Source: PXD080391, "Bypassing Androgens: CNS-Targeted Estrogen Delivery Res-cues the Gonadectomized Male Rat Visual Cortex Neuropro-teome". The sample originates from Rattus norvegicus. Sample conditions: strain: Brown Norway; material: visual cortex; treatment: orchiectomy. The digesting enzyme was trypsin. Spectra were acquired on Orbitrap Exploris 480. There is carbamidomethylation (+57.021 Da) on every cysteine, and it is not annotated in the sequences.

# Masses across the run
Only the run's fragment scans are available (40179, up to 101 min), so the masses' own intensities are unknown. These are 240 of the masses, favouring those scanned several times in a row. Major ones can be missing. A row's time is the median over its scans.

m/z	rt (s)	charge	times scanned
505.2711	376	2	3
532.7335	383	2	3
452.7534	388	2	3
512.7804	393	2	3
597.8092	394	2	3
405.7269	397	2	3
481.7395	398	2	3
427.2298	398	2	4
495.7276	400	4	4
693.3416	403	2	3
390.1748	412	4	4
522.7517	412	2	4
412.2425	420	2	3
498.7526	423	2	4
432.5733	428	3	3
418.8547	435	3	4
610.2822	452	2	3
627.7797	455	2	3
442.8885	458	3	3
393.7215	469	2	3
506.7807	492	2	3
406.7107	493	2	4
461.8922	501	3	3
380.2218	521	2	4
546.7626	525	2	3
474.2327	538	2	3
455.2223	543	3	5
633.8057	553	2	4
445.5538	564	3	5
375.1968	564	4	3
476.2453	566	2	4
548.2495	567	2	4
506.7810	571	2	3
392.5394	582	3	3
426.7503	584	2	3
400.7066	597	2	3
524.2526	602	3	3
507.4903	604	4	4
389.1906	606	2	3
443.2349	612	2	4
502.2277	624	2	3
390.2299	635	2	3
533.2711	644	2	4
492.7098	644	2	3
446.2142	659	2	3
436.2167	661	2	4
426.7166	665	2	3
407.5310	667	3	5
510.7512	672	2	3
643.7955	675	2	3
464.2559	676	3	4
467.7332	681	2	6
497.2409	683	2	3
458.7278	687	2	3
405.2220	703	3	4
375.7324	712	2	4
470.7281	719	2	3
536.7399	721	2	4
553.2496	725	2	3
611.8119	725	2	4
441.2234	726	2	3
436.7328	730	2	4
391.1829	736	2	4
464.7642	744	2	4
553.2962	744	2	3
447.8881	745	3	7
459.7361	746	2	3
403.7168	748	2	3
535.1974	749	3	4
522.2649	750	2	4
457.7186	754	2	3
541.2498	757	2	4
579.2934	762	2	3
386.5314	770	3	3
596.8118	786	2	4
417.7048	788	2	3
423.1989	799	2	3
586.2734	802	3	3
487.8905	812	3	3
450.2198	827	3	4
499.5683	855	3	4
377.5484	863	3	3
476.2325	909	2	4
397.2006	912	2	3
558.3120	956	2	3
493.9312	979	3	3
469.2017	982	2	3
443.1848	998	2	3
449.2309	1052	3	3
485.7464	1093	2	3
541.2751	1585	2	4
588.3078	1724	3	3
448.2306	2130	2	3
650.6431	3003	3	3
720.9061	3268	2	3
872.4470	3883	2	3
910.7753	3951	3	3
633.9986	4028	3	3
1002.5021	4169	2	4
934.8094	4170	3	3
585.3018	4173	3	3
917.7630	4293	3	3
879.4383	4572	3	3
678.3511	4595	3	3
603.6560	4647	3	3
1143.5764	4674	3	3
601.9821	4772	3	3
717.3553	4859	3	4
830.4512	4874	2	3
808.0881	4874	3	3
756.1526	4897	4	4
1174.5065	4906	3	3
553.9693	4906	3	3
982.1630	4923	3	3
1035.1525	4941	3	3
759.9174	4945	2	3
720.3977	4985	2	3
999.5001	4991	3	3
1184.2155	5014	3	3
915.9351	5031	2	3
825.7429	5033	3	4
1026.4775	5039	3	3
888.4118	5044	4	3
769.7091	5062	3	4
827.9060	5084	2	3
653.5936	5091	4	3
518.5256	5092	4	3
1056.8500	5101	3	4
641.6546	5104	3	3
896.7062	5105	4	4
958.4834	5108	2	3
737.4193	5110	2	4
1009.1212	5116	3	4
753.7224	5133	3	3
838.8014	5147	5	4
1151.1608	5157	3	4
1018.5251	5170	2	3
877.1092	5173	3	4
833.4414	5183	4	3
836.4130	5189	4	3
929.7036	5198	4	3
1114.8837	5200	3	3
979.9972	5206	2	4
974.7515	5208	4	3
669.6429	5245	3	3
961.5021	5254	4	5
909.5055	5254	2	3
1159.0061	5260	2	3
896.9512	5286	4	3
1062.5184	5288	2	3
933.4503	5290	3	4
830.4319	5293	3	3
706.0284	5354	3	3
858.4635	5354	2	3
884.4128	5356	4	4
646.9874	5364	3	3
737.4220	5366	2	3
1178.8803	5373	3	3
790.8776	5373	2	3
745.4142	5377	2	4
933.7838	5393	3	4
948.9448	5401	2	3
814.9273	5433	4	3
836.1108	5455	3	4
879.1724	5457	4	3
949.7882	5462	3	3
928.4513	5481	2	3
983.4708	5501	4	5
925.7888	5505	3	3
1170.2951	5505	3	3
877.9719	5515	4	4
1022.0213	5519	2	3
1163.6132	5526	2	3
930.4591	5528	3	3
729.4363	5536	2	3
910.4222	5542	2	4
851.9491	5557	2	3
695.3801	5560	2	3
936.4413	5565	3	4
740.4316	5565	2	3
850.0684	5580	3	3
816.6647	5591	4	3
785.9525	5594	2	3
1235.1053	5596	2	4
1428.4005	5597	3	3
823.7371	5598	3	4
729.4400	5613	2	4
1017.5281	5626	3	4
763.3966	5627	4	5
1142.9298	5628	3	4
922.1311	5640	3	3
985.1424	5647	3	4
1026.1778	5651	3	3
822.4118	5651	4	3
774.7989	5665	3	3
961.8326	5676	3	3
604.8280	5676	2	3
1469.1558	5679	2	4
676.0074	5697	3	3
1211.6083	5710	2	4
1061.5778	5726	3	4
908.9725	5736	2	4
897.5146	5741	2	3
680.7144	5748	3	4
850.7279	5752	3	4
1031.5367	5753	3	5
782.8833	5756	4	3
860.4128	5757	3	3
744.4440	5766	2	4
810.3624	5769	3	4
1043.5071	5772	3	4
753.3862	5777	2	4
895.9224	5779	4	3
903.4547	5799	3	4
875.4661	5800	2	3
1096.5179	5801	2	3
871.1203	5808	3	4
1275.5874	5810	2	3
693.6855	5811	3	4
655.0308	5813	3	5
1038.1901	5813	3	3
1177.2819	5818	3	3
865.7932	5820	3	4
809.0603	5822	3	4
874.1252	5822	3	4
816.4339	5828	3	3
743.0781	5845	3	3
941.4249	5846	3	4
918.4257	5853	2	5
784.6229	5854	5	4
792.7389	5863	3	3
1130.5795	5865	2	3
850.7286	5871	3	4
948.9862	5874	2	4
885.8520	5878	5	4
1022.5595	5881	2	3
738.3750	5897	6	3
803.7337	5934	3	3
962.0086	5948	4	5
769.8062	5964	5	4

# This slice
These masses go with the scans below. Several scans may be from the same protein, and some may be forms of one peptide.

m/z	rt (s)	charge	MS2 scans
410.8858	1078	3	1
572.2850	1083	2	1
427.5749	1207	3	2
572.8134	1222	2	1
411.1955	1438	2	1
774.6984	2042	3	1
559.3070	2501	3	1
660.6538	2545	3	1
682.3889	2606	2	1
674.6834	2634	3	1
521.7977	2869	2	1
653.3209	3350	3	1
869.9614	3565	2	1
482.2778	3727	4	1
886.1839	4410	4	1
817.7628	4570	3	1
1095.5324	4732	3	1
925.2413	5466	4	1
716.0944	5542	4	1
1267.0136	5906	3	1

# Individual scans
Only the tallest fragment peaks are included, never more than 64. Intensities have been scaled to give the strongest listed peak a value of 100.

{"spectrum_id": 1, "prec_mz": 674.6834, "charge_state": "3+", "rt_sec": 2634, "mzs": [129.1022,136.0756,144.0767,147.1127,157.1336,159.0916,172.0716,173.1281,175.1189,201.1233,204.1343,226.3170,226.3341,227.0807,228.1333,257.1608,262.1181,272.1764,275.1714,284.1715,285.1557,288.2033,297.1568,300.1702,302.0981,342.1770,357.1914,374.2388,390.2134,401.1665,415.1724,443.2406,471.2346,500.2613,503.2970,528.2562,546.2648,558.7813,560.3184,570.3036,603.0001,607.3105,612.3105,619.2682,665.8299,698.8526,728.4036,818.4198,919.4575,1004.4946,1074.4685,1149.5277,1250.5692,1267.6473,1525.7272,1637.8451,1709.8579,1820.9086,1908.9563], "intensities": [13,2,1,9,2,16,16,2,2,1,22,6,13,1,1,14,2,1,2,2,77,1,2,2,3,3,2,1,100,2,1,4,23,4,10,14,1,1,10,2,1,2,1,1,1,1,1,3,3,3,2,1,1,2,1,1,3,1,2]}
Fragment matches: {"y1 +R": 175.1189, "y10": 1267.6473, "y11^2 +E": 698.8526, "y12 +E": 1525.7272, "y14 +AL": 1709.8579, "y15^2 +Q": 919.4575, "y16 +A": 1908.9563, "y2-NH3": 257.1608, "y15-NH3": 1820.9086, "a2": 157.1336}
Plausible peptides:
#1 IAQALEELRSQHDEQVR - 0.90
Source protein: Lamin B2 (Lmnb2, A0A8I5ZMS1)

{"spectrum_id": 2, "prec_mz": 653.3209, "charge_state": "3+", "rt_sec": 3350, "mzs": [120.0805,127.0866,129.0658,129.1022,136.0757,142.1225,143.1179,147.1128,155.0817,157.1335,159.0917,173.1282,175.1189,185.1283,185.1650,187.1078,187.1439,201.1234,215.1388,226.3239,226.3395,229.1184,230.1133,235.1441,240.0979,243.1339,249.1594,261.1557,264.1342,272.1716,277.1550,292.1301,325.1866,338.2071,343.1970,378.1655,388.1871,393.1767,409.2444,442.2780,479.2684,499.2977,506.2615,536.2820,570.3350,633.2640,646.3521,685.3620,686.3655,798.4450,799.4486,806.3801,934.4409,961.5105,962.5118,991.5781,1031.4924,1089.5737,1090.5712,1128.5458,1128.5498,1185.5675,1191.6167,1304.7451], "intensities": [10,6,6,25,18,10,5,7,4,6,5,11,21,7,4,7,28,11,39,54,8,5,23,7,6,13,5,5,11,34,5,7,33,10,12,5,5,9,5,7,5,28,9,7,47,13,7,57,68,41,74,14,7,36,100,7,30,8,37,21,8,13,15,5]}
Fragment matches: {"y1 +R": 175.1189, "y5": 646.3521, "y6 +C": 806.3801, "y7 +Q": 934.4409, "y8 +P": 1031.4924, "y9 +P": 1128.5458, "y10 +G": 1185.5675, "b2 +EI": 243.1339, "b3-H2O": 338.2071, "b4-H2O": 409.2444, "a2": 215.1388}
Plausible peptides:
#1 EIIAVSCGPPQCQETIR - 0.99
Source protein: Electron transfer flavoprotein subunit beta (Etfb, Q68FU3)
Apparently also in the isolation window: ITQYLDAGGIPR [z=2] - y2 272.1716, b3 343.1970, y4 442.2780, y5 499.2977, b4 506.2615, y6 570.3350, y7 685.3620, y8 798.4450, y9 961.5105, y10 1089.5737

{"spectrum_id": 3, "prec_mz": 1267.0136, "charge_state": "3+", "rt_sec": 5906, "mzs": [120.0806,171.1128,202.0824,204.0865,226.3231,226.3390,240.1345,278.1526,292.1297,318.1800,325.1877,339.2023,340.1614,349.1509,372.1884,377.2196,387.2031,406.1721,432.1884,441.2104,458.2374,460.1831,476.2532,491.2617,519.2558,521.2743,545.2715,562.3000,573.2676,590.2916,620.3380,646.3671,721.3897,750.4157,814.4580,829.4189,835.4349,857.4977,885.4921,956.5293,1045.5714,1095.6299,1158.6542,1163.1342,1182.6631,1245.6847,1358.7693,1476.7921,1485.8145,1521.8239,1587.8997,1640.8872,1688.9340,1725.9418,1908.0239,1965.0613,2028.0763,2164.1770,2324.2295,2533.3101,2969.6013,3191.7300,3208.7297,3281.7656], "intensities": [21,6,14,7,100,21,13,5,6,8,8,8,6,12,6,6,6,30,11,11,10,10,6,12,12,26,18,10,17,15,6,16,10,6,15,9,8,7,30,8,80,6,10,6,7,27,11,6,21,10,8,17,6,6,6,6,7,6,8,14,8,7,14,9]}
Fragment matches: {"y2 +MK": 278.1526, "y3 +V": 377.2196, "y5 +GS": 521.2743, "y6 +V": 620.3380, "y7 +T": 721.3897, "y8 +N": 835.4349, "y10 +PL": 1045.5714, "y11 +L": 1158.6542, "y12 +S": 1245.6847, "y13 +I": 1358.7693, "y19": 2028.0763, "y24": 2533.3101, "y28^2": 1485.8145, "y32^2": 1640.8872, "y34^2 +GL": 1725.9418, "b2 +NS": 202.0824, "b3 +F": 349.1509, "b4 +G": 406.1721, "b5 +L": 519.2558, "b6 +A": 590.2916, "b9 +PAA": 829.4189, "y28-H2O^2": 1476.7921, "y31-H2O": 3191.7300, "b6-NH3": 573.2676, "a5": 491.2617, "a6": 562.3000, "int. GL": 171.1128, "int. APA": 240.1345, "int. SFG": 292.1297, "int. FGL": 318.1800, "int. PLN": 325.1877, "int. PLQ": 339.2023, "int. NTVG": 372.1884, "int. PLQVHA": 646.3671, "immonium F": 120.0806}
Plausible peptides:
#1 NSFGLAPAAPLQVHAPLSPN(deam)QTVEISLPLNTVGSVMK - 0.65
#2 NSFGLAPAAPLQVHAPLSPNQ(deam)TVEISLPLNTVGSVMK - 0.20
The peaks do not settle the modification site.
Source protein: AP-1 complex subunit beta-1 (Ap1b1, P52303), if the peptide is right

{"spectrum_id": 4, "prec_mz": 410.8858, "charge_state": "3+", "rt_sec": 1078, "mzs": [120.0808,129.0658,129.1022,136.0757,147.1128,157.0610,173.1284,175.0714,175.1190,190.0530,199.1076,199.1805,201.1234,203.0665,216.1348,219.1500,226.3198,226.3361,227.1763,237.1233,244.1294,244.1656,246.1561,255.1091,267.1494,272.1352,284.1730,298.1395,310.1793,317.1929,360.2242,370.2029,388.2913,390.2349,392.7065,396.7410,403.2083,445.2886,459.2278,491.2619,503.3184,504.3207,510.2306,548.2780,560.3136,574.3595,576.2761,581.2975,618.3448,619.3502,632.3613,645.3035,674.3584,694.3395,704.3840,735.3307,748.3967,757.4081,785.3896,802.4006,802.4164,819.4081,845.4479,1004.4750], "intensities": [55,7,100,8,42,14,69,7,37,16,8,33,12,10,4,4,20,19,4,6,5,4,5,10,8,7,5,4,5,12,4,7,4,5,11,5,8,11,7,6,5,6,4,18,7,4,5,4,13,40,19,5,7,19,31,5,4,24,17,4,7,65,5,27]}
Fragment matches: {"y1 +R": 175.1190, "y2 +A": 246.1561, "y3 +A": 317.1929, "y4 +K": 445.2886, "y5 +D": 560.3136, "y6 +N": 674.3584, "y7 +Q": 802.4164, "y8^2 +D": 459.2278, "y9 +S": 1004.4750, "b2 +LI": 227.1763, "y7-NH3": 785.3896, "y7-H2O^2": 392.7065, "a2": 199.1805}
Plausible peptides:
#1 LISDQNDKAAR - 0.99
Source protein: Lamin B2 (Lmnb2, A0A8I5ZMS1)

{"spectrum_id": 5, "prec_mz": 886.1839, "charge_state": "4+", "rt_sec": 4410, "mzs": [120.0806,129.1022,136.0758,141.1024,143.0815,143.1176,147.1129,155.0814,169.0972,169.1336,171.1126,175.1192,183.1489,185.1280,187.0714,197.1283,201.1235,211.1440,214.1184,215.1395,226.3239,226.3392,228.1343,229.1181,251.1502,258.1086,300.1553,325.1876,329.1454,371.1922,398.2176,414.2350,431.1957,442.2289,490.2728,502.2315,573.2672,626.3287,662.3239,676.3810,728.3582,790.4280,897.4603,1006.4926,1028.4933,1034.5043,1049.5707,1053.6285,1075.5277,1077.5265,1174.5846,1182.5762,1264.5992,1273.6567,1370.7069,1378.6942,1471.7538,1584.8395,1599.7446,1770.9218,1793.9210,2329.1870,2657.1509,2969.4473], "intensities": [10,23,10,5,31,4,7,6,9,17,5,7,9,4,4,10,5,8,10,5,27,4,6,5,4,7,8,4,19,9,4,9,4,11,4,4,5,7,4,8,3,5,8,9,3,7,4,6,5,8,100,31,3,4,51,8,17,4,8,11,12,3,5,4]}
Fragment matches: {"y1 +K": 147.1129, "y5": 676.3810, "y6 +N": 790.4280, "y8 +SE": 1006.4926, "y9 +A": 1077.5265, "y10 +P": 1174.5846, "y11 +V": 1273.6567, "y12 +P": 1370.7069, "y13 +T": 1471.7538, "y14 +L": 1584.8395, "y26": 2969.4473, "b2 +AA": 143.0815, "b3 +A": 214.1184, "b4 +D": 329.1454, "b5 +L": 442.2289, "b6 +M": 573.2672, "y1-H2O": 129.1022, "a5": 414.2350, "int. PA-CO": 141.1024, "int. PA": 169.0972, "int. PV-CO": 169.1336, "int. PL-CO": 183.1489, "int. AD": 187.0714, "int. PV": 197.1283, "int. DL-CO": 201.1235, "int. PL": 211.1440, "int. LT": 215.1395, "int. DL": 229.1181, "int. AAD": 258.1086, "int. ADL": 300.1553, "int. AADL": 371.1922, "int. ADLM": 431.1957, "immonium F": 120.0806, "immonium Y": 136.0758}
Plausible peptides:
#1 AAADLMAYCEAHAKEDPLLTPVPASENPFREK - 0.90
Source protein: Guanine nucleotide-binding protein subunit gamma (Gng2, A6KKL4)
Apparently also in the isolation window: AVQGGAAAPVVGAVQPVPGMPPMTQAPR [z=3] - b2 171.1126, y1 175.1192, b8 626.3287, y8 897.4603, b13 1049.5707, y11 1182.5762, y13 1378.6942

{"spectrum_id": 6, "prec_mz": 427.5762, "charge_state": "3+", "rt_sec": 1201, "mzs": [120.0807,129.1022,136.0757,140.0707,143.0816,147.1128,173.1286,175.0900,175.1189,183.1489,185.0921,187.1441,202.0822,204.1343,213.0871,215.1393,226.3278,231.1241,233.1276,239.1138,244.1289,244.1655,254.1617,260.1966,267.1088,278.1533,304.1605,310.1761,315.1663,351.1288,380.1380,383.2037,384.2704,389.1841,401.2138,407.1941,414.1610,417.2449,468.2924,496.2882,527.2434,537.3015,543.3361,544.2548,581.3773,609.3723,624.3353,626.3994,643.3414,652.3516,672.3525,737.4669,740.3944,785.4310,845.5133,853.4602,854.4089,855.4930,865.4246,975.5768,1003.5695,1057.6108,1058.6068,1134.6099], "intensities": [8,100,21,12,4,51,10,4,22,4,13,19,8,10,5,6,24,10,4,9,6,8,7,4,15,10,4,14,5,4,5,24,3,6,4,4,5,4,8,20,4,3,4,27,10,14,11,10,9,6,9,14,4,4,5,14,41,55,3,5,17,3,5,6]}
Fragment matches: {"y1 +K": 147.1128, "y2 +M": 278.1533, "y3 +E": 407.1941, "y4 +H": 544.2548, "y5 +K": 672.3525, "y6 +L": 785.4310, "b2 +RP": 254.1617, "b3 +E": 383.2037, "b4 +I": 496.2882, "b5 +L": 609.3723, "b6 +K": 737.4669, "b8 +HE": 1003.5695, "b9 +M": 1134.6099, "y1-H2O": 129.1022, "y3-H2O": 389.1841, "a4": 468.2924, "a5": 581.3773, "a8": 975.5768}
Plausible peptides:
#1 RPEILKHEMK - 0.99
Source protein: AP-1 complex subunit beta-1 (Ap1b1, P52303)

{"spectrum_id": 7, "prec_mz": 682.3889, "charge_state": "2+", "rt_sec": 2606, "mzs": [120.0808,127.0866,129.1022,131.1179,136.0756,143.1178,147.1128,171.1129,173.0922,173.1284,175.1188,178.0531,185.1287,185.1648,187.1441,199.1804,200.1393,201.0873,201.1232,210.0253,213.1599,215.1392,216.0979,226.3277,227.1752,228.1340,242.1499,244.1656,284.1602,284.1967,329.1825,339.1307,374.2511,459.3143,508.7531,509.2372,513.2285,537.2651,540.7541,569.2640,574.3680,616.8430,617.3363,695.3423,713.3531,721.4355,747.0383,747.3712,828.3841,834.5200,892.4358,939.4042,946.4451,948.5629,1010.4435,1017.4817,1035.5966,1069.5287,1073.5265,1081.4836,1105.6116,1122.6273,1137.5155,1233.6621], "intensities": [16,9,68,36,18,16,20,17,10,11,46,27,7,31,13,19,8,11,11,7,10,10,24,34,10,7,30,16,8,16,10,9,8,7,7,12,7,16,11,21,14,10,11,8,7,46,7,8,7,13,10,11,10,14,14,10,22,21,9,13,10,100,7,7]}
Fragment matches: {"y1 +R": 175.1188, "y3 +AK": 374.2511, "y5 +TV": 574.3680, "y6 +F": 721.4355, "y7 +I": 834.5200, "y8 +N": 948.5629, "y9 +S": 1035.5966, "y10 +S": 1122.6273, "b2 +LQ": 242.1499, "b3 +S": 329.1825, "y11-NH3": 1233.6621, "y11-H2O^2": 616.8430, "y11-NH3^2": 617.3363, "b5-NH3": 513.2285, "immonium F": 120.0808}
Plausible peptides:
#1 LQSSNIFTVAKR - 0.99
Source protein: AP-1 complex subunit beta-1 (Ap1b1, P52303)
Apparently also in the isolation window: GILAADESVGSM(ox)AK [z=2] - y1 147.1128, b2 171.1129, b3 284.1967, y5 509.2372, y7 695.3423, y9 939.4042, y10 1010.4435, y11 1081.4836

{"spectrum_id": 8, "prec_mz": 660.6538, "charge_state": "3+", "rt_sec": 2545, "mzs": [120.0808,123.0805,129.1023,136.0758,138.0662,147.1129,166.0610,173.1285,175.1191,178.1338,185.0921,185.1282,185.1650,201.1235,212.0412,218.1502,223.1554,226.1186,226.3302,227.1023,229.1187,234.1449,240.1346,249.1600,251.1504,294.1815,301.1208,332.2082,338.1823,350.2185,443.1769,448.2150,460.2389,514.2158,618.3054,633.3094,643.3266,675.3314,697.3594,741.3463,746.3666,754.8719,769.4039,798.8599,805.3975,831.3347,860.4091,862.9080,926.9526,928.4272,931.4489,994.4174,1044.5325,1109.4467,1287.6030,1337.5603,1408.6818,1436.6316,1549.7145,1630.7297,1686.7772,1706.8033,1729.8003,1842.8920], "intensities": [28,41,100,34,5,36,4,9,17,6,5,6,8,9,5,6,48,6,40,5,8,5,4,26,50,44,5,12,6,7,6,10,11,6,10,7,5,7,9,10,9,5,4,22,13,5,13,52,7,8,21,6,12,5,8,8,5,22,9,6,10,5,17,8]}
Fragment matches: {"y1 +K": 147.1129, "y2 +F": 294.1815, "y10": 1287.6030, "y13 +EVD": 1630.7297, "y14 +V": 1729.8003, "y15 +L": 1842.8920, "b2 +HL": 251.1504, "b3 +V": 350.2185, "b4^2 +E": 240.1346, "b12": 1408.6818, "b14 +YD": 1686.7772, "y1-H2O": 129.1023, "b3-H2O": 332.2082, "a2": 223.1554, "immonium F": 120.0808, "immonium Y": 136.0758}
Plausible peptides:
#1 HLVEVDSSRQQEYDFK - 0.99
Source protein: Lamin B2 (Lmnb2, A0A8I5ZMS1)

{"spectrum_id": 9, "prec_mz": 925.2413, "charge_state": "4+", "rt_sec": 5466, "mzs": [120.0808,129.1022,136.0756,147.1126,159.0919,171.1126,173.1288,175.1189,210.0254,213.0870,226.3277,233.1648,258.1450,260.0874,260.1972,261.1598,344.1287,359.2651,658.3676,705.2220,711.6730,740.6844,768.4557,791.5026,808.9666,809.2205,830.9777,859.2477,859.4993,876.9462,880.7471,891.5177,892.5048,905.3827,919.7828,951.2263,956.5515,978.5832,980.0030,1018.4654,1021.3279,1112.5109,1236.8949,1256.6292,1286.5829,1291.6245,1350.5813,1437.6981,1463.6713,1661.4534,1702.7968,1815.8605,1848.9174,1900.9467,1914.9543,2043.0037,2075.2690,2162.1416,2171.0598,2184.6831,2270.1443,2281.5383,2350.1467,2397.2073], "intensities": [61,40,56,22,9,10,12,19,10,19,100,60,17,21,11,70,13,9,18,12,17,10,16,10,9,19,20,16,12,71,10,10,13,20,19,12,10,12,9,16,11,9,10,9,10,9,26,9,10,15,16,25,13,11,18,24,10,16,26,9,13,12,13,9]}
Fragment matches: {"y1 +R": 175.1189, "y15": 1702.7968, "y16 +L": 1815.8605, "y17 +V": 1914.9543, "y18 +Q": 2043.0037, "y19 +Q": 2171.0598, "y20 +V": 2270.1443, "y22^2 +EL": 1256.6292, "b2 +LF": 261.1598, "b11^2": 658.3676, "b15^2": 892.5048, "a2": 233.1648, "immonium F": 120.0808}
Plausible peptides:
#1 LFLKKPTETQELVQQVLSLATQDSDNPDLRDR - 0.90
Source protein: AP-1 complex subunit beta-1 (Ap1b1, P52303)

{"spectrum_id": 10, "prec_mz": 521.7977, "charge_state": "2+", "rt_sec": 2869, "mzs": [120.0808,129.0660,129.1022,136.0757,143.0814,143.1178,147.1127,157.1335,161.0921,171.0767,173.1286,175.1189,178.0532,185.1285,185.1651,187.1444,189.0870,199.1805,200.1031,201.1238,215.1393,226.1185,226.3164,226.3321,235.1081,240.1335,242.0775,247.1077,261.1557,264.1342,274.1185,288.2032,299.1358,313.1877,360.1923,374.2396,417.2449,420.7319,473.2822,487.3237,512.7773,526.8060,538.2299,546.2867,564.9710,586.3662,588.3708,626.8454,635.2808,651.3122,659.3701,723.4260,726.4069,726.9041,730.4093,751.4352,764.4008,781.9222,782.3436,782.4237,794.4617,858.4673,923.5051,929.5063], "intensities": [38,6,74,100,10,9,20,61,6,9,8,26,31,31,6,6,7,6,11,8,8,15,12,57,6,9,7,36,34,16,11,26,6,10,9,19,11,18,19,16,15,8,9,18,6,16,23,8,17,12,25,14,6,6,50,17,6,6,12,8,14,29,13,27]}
Against scan 1, the neutral mass is about 979.45 Da lighter. Recurring here: that scan's y1. Moved by the same mass: scan 1's y10 to 288.2032 (y2 here), y12 to 546.2867 (y4 here), y14 to 730.4093 (y6 here), y16 to 929.5063 (y8 here).
Fragment matches: {"y1 +R": 175.1189, "y2 +L": 288.2032, "y3 +E": 417.2449, "y4 +E": 546.2867, "y5 +L": 659.3701, "y6 +A": 730.4093, "y7 +Q": 858.4673, "y8 +A": 929.5063, "b2 +IA": 185.1285, "b3 +Q": 313.1877, "y7-H2O^2": 420.7319, "a2": 157.1335}
Plausible peptides:
#1 IAQALEELR - 0.99
Source protein: Lamin B2 (Lmnb2, A0A8I5ZMS1)
Apparently also in the isolation window: QYYTLLNK [z=2] - y1 147.1127, y2 261.1557, y3 374.2396, y4 487.3237, y5 588.3708, y6 751.4352

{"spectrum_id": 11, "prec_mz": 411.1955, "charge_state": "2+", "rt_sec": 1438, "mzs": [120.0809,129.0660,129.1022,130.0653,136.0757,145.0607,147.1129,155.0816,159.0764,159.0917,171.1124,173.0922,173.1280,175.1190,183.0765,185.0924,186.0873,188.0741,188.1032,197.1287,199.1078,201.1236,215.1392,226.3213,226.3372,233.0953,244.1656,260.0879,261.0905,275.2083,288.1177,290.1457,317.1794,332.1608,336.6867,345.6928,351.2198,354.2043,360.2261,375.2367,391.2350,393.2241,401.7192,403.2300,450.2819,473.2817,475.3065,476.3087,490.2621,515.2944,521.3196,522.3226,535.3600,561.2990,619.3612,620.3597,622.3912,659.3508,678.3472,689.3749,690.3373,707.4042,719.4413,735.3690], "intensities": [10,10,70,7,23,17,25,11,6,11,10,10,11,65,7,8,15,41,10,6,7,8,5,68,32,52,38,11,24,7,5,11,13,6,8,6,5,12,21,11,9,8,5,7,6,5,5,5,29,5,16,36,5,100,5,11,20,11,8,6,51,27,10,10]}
Fragment matches: {"y1 +R": 175.1190, "y2 +D": 290.1457, "y3 +I": 403.2300, "y4 +S": 490.2621, "y5 +A": 561.2990, "y6 +E": 690.3373, "b2 +ME": 261.0905, "a2": 233.0953, "int. EAS": 288.1177}
Plausible peptides:
#1 MEASIDR - 0.99
Source protein: Guanine nucleotide-binding protein subunit gamma (Gng2, A6KKL4)

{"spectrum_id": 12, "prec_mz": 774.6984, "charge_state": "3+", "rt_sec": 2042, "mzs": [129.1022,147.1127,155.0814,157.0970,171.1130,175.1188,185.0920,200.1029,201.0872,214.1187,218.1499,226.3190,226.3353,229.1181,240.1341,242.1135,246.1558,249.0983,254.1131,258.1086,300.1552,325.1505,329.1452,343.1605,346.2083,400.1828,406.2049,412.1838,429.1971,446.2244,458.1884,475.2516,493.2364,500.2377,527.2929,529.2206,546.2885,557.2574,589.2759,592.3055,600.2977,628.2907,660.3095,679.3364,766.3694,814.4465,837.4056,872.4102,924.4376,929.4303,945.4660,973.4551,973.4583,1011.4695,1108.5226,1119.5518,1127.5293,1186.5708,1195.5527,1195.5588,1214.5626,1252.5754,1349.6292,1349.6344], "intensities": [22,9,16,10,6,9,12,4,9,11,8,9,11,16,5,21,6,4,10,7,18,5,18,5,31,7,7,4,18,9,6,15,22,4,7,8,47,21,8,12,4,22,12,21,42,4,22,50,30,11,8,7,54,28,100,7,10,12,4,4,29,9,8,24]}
Fragment matches: {"y1 +R": 175.1188, "y4 +SGS": 406.2049, "y5 +S": 493.2364, "y6 +V": 592.3055, "y7 +S": 679.3364, "y8 +S": 766.3694, "y9 +A": 837.4056, "y10 +S": 924.4376, "y11 +S": 1011.4695, "y12 +P": 1108.5226, "y13 +S": 1195.5527, "y14 +G": 1252.5754, "y15 +P": 1349.6292, "b4": 527.2929, "b7 +TED": 872.4102, "b8 +T": 973.4583, "b10 +PG": 1127.5293, "b11 +S": 1214.5626, "y13-H2O^2": 589.2759, "a8": 945.4660, "a11": 1186.5708, "int. PG": 155.0814, "int. SP-CO": 157.0970, "int. SP": 185.0920, "int. PGS": 242.1135, "int. GSPS": 329.1452, "int. TPGS": 343.1605}
Plausible peptides:
#1 QRLETEDTPGSPSSASSVSSGSR - 0.99
Source protein: Lamin B2 (Lmnb2, A0A8I5ZMS1)

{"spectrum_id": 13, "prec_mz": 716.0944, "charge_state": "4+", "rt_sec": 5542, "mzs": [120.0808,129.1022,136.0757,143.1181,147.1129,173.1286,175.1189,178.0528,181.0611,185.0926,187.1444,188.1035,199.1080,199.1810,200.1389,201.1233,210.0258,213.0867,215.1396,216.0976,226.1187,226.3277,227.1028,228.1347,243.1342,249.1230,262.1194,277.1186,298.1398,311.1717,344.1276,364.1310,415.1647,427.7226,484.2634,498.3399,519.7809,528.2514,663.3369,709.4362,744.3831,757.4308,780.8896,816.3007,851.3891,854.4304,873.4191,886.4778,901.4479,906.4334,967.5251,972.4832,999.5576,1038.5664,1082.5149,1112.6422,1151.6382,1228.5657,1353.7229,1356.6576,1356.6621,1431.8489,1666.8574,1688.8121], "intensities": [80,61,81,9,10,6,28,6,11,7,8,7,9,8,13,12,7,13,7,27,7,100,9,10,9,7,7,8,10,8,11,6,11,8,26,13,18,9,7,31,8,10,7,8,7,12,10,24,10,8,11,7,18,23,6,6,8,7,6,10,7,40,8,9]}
Fragment matches: {"y1 +R": 175.1189, "y4 +PLI": 498.3399, "y6 +PN": 709.4362, "y10": 1228.5657, "y11 +K": 1356.6576, "y17^3": 663.3369, "b2 +SQ": 216.0976, "a2": 188.1035, "int. PDM": 344.1276, "int. PDMA": 415.1647, "int. PDMAI": 528.2514, "immonium F": 120.0808}
Plausible peptides:
#1 SQPDMAIMAVNTFVKDCEDPNPLIR - 0.90
Source protein: AP-1 complex subunit beta-1 (Ap1b1, P52303)

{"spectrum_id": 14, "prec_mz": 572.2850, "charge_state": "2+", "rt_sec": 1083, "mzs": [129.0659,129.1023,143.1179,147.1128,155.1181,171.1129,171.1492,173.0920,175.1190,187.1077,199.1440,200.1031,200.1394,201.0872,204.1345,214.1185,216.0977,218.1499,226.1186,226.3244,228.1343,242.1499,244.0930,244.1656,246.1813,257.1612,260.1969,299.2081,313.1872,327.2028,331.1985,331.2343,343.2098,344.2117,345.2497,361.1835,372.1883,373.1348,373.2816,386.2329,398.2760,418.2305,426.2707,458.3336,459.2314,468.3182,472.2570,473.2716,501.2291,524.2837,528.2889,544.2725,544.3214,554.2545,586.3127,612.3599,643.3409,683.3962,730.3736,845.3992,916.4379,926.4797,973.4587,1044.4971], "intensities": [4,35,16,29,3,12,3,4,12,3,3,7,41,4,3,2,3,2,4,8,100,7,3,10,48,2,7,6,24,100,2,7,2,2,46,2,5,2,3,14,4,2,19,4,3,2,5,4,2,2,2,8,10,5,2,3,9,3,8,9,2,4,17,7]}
Fragment matches: {"y1 +K": 147.1128, "y2 +G": 204.1345, "y7": 916.4379, "y8 +G": 973.4587, "b2 +GL": 171.1129, "b3 +G": 228.1343, "y1-H2O": 129.1023, "y2-NH3": 187.1077, "a2": 143.1179, "a3": 200.1394}
Plausible peptides:
#1 GLGDM(ox)FRFGK - 0.85
Source protein: Partitioning defective 3 homolog (Pard3, Q9Z340)

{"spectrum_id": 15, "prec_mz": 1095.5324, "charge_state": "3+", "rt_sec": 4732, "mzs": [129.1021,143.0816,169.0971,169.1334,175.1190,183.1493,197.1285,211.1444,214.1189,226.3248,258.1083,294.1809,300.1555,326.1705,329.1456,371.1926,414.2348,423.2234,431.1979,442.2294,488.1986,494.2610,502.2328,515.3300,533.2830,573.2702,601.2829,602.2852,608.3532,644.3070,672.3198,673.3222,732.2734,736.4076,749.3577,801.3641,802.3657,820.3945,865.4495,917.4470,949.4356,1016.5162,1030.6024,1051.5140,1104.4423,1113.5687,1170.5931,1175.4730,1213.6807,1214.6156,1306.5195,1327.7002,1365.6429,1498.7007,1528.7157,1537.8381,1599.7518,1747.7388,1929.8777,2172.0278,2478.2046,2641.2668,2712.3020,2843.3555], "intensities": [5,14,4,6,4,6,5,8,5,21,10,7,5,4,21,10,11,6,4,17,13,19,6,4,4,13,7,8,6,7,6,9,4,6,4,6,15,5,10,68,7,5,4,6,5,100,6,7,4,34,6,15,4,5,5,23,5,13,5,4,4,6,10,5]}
Against scan 5, the neutral mass is about 257.13 Da lighter. The peaks in common include that scan's b2, b3, b4, b5 and b6. Shifted by that mass: that scan's y8 to 749.3577 (y6 here), y9 to 820.3945 (y7 here), y10 to 917.4470 (y8 here), y11 to 1016.5162 (y9 here), y12 to 1113.5687 (y10 here).
Fragment matches: {"y1 +R": 175.1190, "y4 +NPF": 533.2830, "y6 +SE": 749.3577, "y7 +A": 820.3945, "y8 +P": 917.4470, "y9 +V": 1016.5162, "y10 +P": 1113.5687, "y11 +T": 1214.6156, "y12 +L": 1327.7002, "y14 +PL": 1537.8381, "y22": 2478.2046, "y23 +Y": 2641.2668, "y24 +A": 2712.3020, "y25 +M": 2843.3555, "b2 +AA": 143.0816, "b3 +A": 214.1189, "b4 +D": 329.1456, "b5 +L": 442.2294, "b6 +M": 573.2702, "b7 +A": 644.3070, "b16": 1747.7388, "b20": 2172.0278, "a5": 414.2348, "int. PA": 169.0971, "int. PV-CO": 169.1334, "int. PL-CO": 183.1493, "int. PV": 197.1285, "int. PL": 211.1444, "int. AAD": 258.1083, "int. PVP": 294.1809, "int. ADL": 300.1555, "int. DPL": 326.1705, "int. AADL": 371.1926, "int. ADLM": 431.1979}
Plausible peptides:
#1 AAADLMAYCEAHAKEDPLLTPVPASENPFR - 0.99
Source protein: Guanine nucleotide-binding protein subunit gamma (Gng2, A6KKL4)

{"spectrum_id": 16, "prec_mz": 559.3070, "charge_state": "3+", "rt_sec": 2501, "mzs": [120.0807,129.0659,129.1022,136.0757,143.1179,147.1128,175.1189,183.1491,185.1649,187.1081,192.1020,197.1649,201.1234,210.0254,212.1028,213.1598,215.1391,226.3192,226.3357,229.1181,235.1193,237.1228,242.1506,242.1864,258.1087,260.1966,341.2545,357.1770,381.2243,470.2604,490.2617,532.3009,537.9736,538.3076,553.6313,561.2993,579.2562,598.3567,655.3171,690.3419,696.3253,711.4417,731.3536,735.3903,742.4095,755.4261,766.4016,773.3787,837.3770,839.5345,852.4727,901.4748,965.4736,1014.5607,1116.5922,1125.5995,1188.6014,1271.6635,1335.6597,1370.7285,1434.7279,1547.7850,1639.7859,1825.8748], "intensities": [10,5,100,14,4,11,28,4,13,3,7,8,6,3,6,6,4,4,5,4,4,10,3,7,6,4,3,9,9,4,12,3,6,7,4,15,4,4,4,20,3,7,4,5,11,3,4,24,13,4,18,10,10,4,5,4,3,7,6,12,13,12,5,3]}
Compared with scan 11, the neutral mass is about 854.52 Da heavier. Shared peaks include scan 11's y1, y4, y5 and y6.
Fragment matches: {"y1 +R": 175.1189, "y4 +SID": 490.2617, "y5 +A": 561.2993, "y6 +E": 690.3419, "y7 +M(ox)": 837.3770, "y8 +K": 965.4736, "y11 +EQL": 1335.6597, "y12 +V": 1434.7279, "b2 +KL": 242.1864, "b3 +V": 341.2545, "b5 +EQ": 598.3567, "b6 +L": 711.4417, "b7 +K": 839.5345, "y4-NH3^2": 237.1228, "y7-CH4SO": 773.3787, "y8-CH4SO": 901.4748, "y9-CH4SO": 1014.5607, "y10-H2O": 1188.6014, "y11-CH4SO": 1271.6635, "y12-CH4SO": 1370.7285, "p-CH4SO^3": 537.9736, "p-NH3^3": 553.6313, "int. VEQ": 357.1770, "int. LVEQ": 470.2604, "p-CH4SO^3 isotope": 538.3076}
Plausible peptides:
#1 KLVEQLKM(ox)EASIDR - 0.99
Source protein: Guanine nucleotide-binding protein subunit gamma (Gng2, A6KKL4)

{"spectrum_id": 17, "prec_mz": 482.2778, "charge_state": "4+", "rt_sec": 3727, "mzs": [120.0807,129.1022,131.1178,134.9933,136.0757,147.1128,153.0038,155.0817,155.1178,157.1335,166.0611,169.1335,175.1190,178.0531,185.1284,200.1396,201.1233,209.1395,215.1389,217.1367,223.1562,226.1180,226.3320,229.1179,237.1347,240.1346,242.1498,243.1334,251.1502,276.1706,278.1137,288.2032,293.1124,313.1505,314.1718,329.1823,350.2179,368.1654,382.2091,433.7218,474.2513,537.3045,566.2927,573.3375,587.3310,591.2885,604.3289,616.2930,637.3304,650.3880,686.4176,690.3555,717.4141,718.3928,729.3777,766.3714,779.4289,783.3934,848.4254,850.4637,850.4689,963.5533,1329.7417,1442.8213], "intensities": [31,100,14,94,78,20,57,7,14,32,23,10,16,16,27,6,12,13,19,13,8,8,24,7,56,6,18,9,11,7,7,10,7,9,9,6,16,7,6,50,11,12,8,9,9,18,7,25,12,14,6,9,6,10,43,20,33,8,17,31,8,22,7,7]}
Fragment matches: {"y1 +K": 147.1128, "y5": 604.3289, "y6 +L": 717.4141, "y10^3": 382.2091, "y12 +GK": 1329.7417, "y13 +I": 1442.8213, "b2 +LQ": 242.1498, "y1-H2O": 129.1022, "p^2": 963.5533}
Plausible peptides:
#1 LQIEIGKVQAELEEAKK - 0.90
Source protein: Lamin B2 (Lmnb2, A0A8I5ZMS1)

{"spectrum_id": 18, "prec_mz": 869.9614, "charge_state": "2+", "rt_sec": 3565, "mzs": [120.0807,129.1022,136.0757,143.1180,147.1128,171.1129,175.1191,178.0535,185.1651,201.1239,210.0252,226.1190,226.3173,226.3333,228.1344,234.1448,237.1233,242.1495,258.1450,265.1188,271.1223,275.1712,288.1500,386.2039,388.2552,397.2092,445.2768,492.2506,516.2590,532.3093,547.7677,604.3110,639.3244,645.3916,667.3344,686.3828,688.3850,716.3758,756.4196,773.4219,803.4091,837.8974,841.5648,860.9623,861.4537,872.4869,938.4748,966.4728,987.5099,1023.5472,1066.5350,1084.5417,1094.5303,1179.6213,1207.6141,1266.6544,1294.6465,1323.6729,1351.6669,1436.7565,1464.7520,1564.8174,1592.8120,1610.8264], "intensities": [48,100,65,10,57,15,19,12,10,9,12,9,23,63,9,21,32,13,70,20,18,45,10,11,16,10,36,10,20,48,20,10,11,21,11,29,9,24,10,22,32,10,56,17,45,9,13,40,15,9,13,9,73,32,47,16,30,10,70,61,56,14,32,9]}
Fragment matches: {"y1 +K": 147.1128, "y2 +Q": 275.1712, "y3 +L": 388.2552, "y4 +G": 445.2768, "y5 +S": 532.3093, "y6 +L": 645.3916, "y9 +SYQ": 1023.5472, "b2 +MR": 288.1500, "b4 +VE": 516.2590, "b6 +SL": 716.3758, "b7 +S": 803.4091, "b8 +Y": 966.4728, "b9 +Q": 1094.5303, "b9^2": 547.7677, "b10 +L": 1207.6141, "b10^2": 604.3110, "b11 +S": 1294.6465, "b12 +G": 1351.6669, "b13 +L": 1464.7520, "b14 +Q": 1592.8120, "y1-H2O": 129.1022, "y2-NH3": 258.1450, "y7-NH3": 756.4196, "b2-NH3": 271.1223, "b12-H2O^2": 667.3344, "a6": 688.3850, "a8": 938.4748, "a9": 1066.5350, "a10": 1179.6213, "a11": 1266.6544, "a12": 1323.6729, "a13": 1436.7565, "a14": 1564.8174, "p-H2O^2": 860.9623, "p-NH3^2": 861.4537, "int. GL-CO": 143.1180, "int. GL": 171.1129, "int. SL": 201.1239, "int. QL": 242.1495, "int. QLSG": 386.2039, "immonium Y": 136.0757}
Plausible peptides:
#1 MRVESLSYQLSGLQK - 0.99
Source protein: Lamin B2 (Lmnb2, A0A8I5ZMS1)

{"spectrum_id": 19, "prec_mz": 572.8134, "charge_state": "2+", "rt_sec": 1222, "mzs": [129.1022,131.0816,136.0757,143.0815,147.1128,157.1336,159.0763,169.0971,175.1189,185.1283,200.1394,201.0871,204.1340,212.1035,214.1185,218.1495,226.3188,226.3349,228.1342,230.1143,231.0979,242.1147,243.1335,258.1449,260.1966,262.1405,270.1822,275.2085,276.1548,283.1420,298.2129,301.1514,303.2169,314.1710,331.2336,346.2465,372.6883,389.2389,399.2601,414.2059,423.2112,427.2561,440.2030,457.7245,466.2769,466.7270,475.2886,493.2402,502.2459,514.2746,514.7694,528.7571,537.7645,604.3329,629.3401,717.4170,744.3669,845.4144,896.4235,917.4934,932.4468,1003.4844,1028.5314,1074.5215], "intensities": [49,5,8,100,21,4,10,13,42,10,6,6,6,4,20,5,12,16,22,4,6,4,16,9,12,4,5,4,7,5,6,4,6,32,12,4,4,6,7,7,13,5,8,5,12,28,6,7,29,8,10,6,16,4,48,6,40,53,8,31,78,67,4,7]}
Against scan 17, the neutral mass is about 781.47 Da lighter. The peaks in common include that scan's y1, y5 and y6.
Fragment matches: {"y1 +K": 147.1128, "y2 +K": 275.2085, "y3 +A": 346.2465, "y4 +E": 475.2886, "y5 +E": 604.3329, "y6 +L": 717.4170, "y8 +AE": 917.4934, "b2 +VQ": 228.1342, "y1-H2O": 129.1022, "y9-NH3": 1028.5314, "y9-H2O^2": 514.2746, "y9-NH3^2": 514.7694, "a2": 200.1394}
Plausible peptides:
#1 VQAELEEAKK - 0.90
Source protein: Lamin B2 (Lmnb2, A0A8I5ZMS1)
Apparently also in the isolation window: AAASTDYYKR [z=2] - b2 143.0815, y1 175.1189, b3 214.1185, b4 301.1514, y2 303.2169, y3 466.2769, y4 629.3401, y5 744.3669, y6 845.4144, y7 932.4468, y8 1003.4844, y9 1074.5215

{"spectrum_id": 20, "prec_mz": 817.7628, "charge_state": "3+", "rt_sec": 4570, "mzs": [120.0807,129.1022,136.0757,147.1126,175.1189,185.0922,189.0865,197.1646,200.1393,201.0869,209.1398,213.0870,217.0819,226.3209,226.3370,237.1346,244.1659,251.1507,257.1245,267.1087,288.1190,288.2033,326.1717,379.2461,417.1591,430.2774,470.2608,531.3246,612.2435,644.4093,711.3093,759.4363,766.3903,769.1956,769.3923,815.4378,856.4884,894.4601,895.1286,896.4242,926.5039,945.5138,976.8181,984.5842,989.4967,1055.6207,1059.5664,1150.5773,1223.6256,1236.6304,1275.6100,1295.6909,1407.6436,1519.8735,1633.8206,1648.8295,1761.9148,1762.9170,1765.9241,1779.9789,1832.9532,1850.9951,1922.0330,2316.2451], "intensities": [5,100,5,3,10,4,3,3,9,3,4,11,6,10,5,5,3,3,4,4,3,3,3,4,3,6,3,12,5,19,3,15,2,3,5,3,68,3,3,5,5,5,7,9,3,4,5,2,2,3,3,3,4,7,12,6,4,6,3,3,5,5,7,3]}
Fragment matches: {"y1 +R": 175.1189, "y2 +L": 288.2033, "y9": 1059.5664, "y11 +HV": 1295.6909, "y17": 1850.9951, "y18 +A": 1922.0330, "b2 +SE": 217.0819, "b3 +A": 288.1190, "b4 +E": 417.1591, "y16-NH3": 1762.9170, "a2": 189.0865}
Plausible peptides:
#1 SEAELAAALGDKHVLETEVAELR - 0.90
Source protein: Lamin B2 (Lmnb2, A0A8I5ZMS1)
Apparently also in the isolation window: KIHEEEVRELQEQLAQQQVHVEMDVAKPDLTAALR [z=5] - b3 379.2461, y4 430.2774, y5 531.3246, y6 644.4093, y7 759.4363, y8 856.4884, y9 984.5842, y10 1055.6207, b9 1150.5773, b13 1648.8295, b14 1761.9148, y16 1765.9241, b15 1832.9532

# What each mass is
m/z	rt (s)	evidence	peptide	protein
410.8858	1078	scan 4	LISDQNDKAAR	Lmnb2
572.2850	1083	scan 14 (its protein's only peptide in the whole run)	GLGDM(ox)FRFGK	Pard3 (rests on one peptide)
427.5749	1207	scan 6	RPEILKHEMK	Ap1b1
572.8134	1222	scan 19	VQAELEEAKK	Lmnb2
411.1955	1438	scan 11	MEASIDR	Gng2
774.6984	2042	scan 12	QRLETEDTPGSPSSASSVSSGSR	Lmnb2
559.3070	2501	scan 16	KLVEQLKM(ox)EASIDR	Gng2
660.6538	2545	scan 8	HLVEVDSSRQQEYDFK	Lmnb2
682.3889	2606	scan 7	LQSSNIFTVAKR	Ap1b1
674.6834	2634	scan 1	IAQALEELRSQHDEQVR	Lmnb2
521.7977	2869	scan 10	IAQALEELR	Lmnb2
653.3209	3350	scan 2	EIIAVSCGPPQCQETIR	Etfb
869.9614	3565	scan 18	MRVESLSYQLSGLQK	Lmnb2
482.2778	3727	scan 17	LQIEIGKVQAELEEAKK	Lmnb2
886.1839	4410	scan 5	AAADLMAYCEAHAKEDPLLTPVPASENPFREK	Gng2
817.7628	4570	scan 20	SEAELAAALGDKHVLETEVAELR	Lmnb2
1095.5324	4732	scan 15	AAADLMAYCEAHAKEDPLLTPVPASENPFR	Gng2
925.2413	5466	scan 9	LFLKKPTETQELVQQVLSLATQDSDNPDLRDR	Ap1b1
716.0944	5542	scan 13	SQPDMAIMAVNTFVKDCEDPNPLIR	Ap1b1
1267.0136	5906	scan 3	NSFGLAPAAPLQVHAPLSPN(deam)QTVEISLPLNTVGSVMK (uncertain)	Ap1b1, if the peptide is right

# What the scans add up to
- Scans 1, 4, 8, 10, 12, 17, 18, 19 and 20: 9 peptides of Lamin B2 (Lmnb2, A0A8I5ZMS1). These scans cover residues 113-129, 155-177, 236-268, 287-297, 308-322 and 437-459 of its 585 residues.
- Scans 5, 11, 15 and 16: 4 peptides of Guanine nucleotide-binding protein subunit gamma (Gng2, A6KKL4). These scans cover residues 14-27 and 33-64 of its 71 residues.
- Scans 6, 7, 9 and 13: 4 peptides of AP-1 complex subunit beta-1 (Ap1b1, P52303). These scans cover residues 79-103, 313-322, 491-522 and 880-891 of its 949 residues. Scan 3 may belong here too.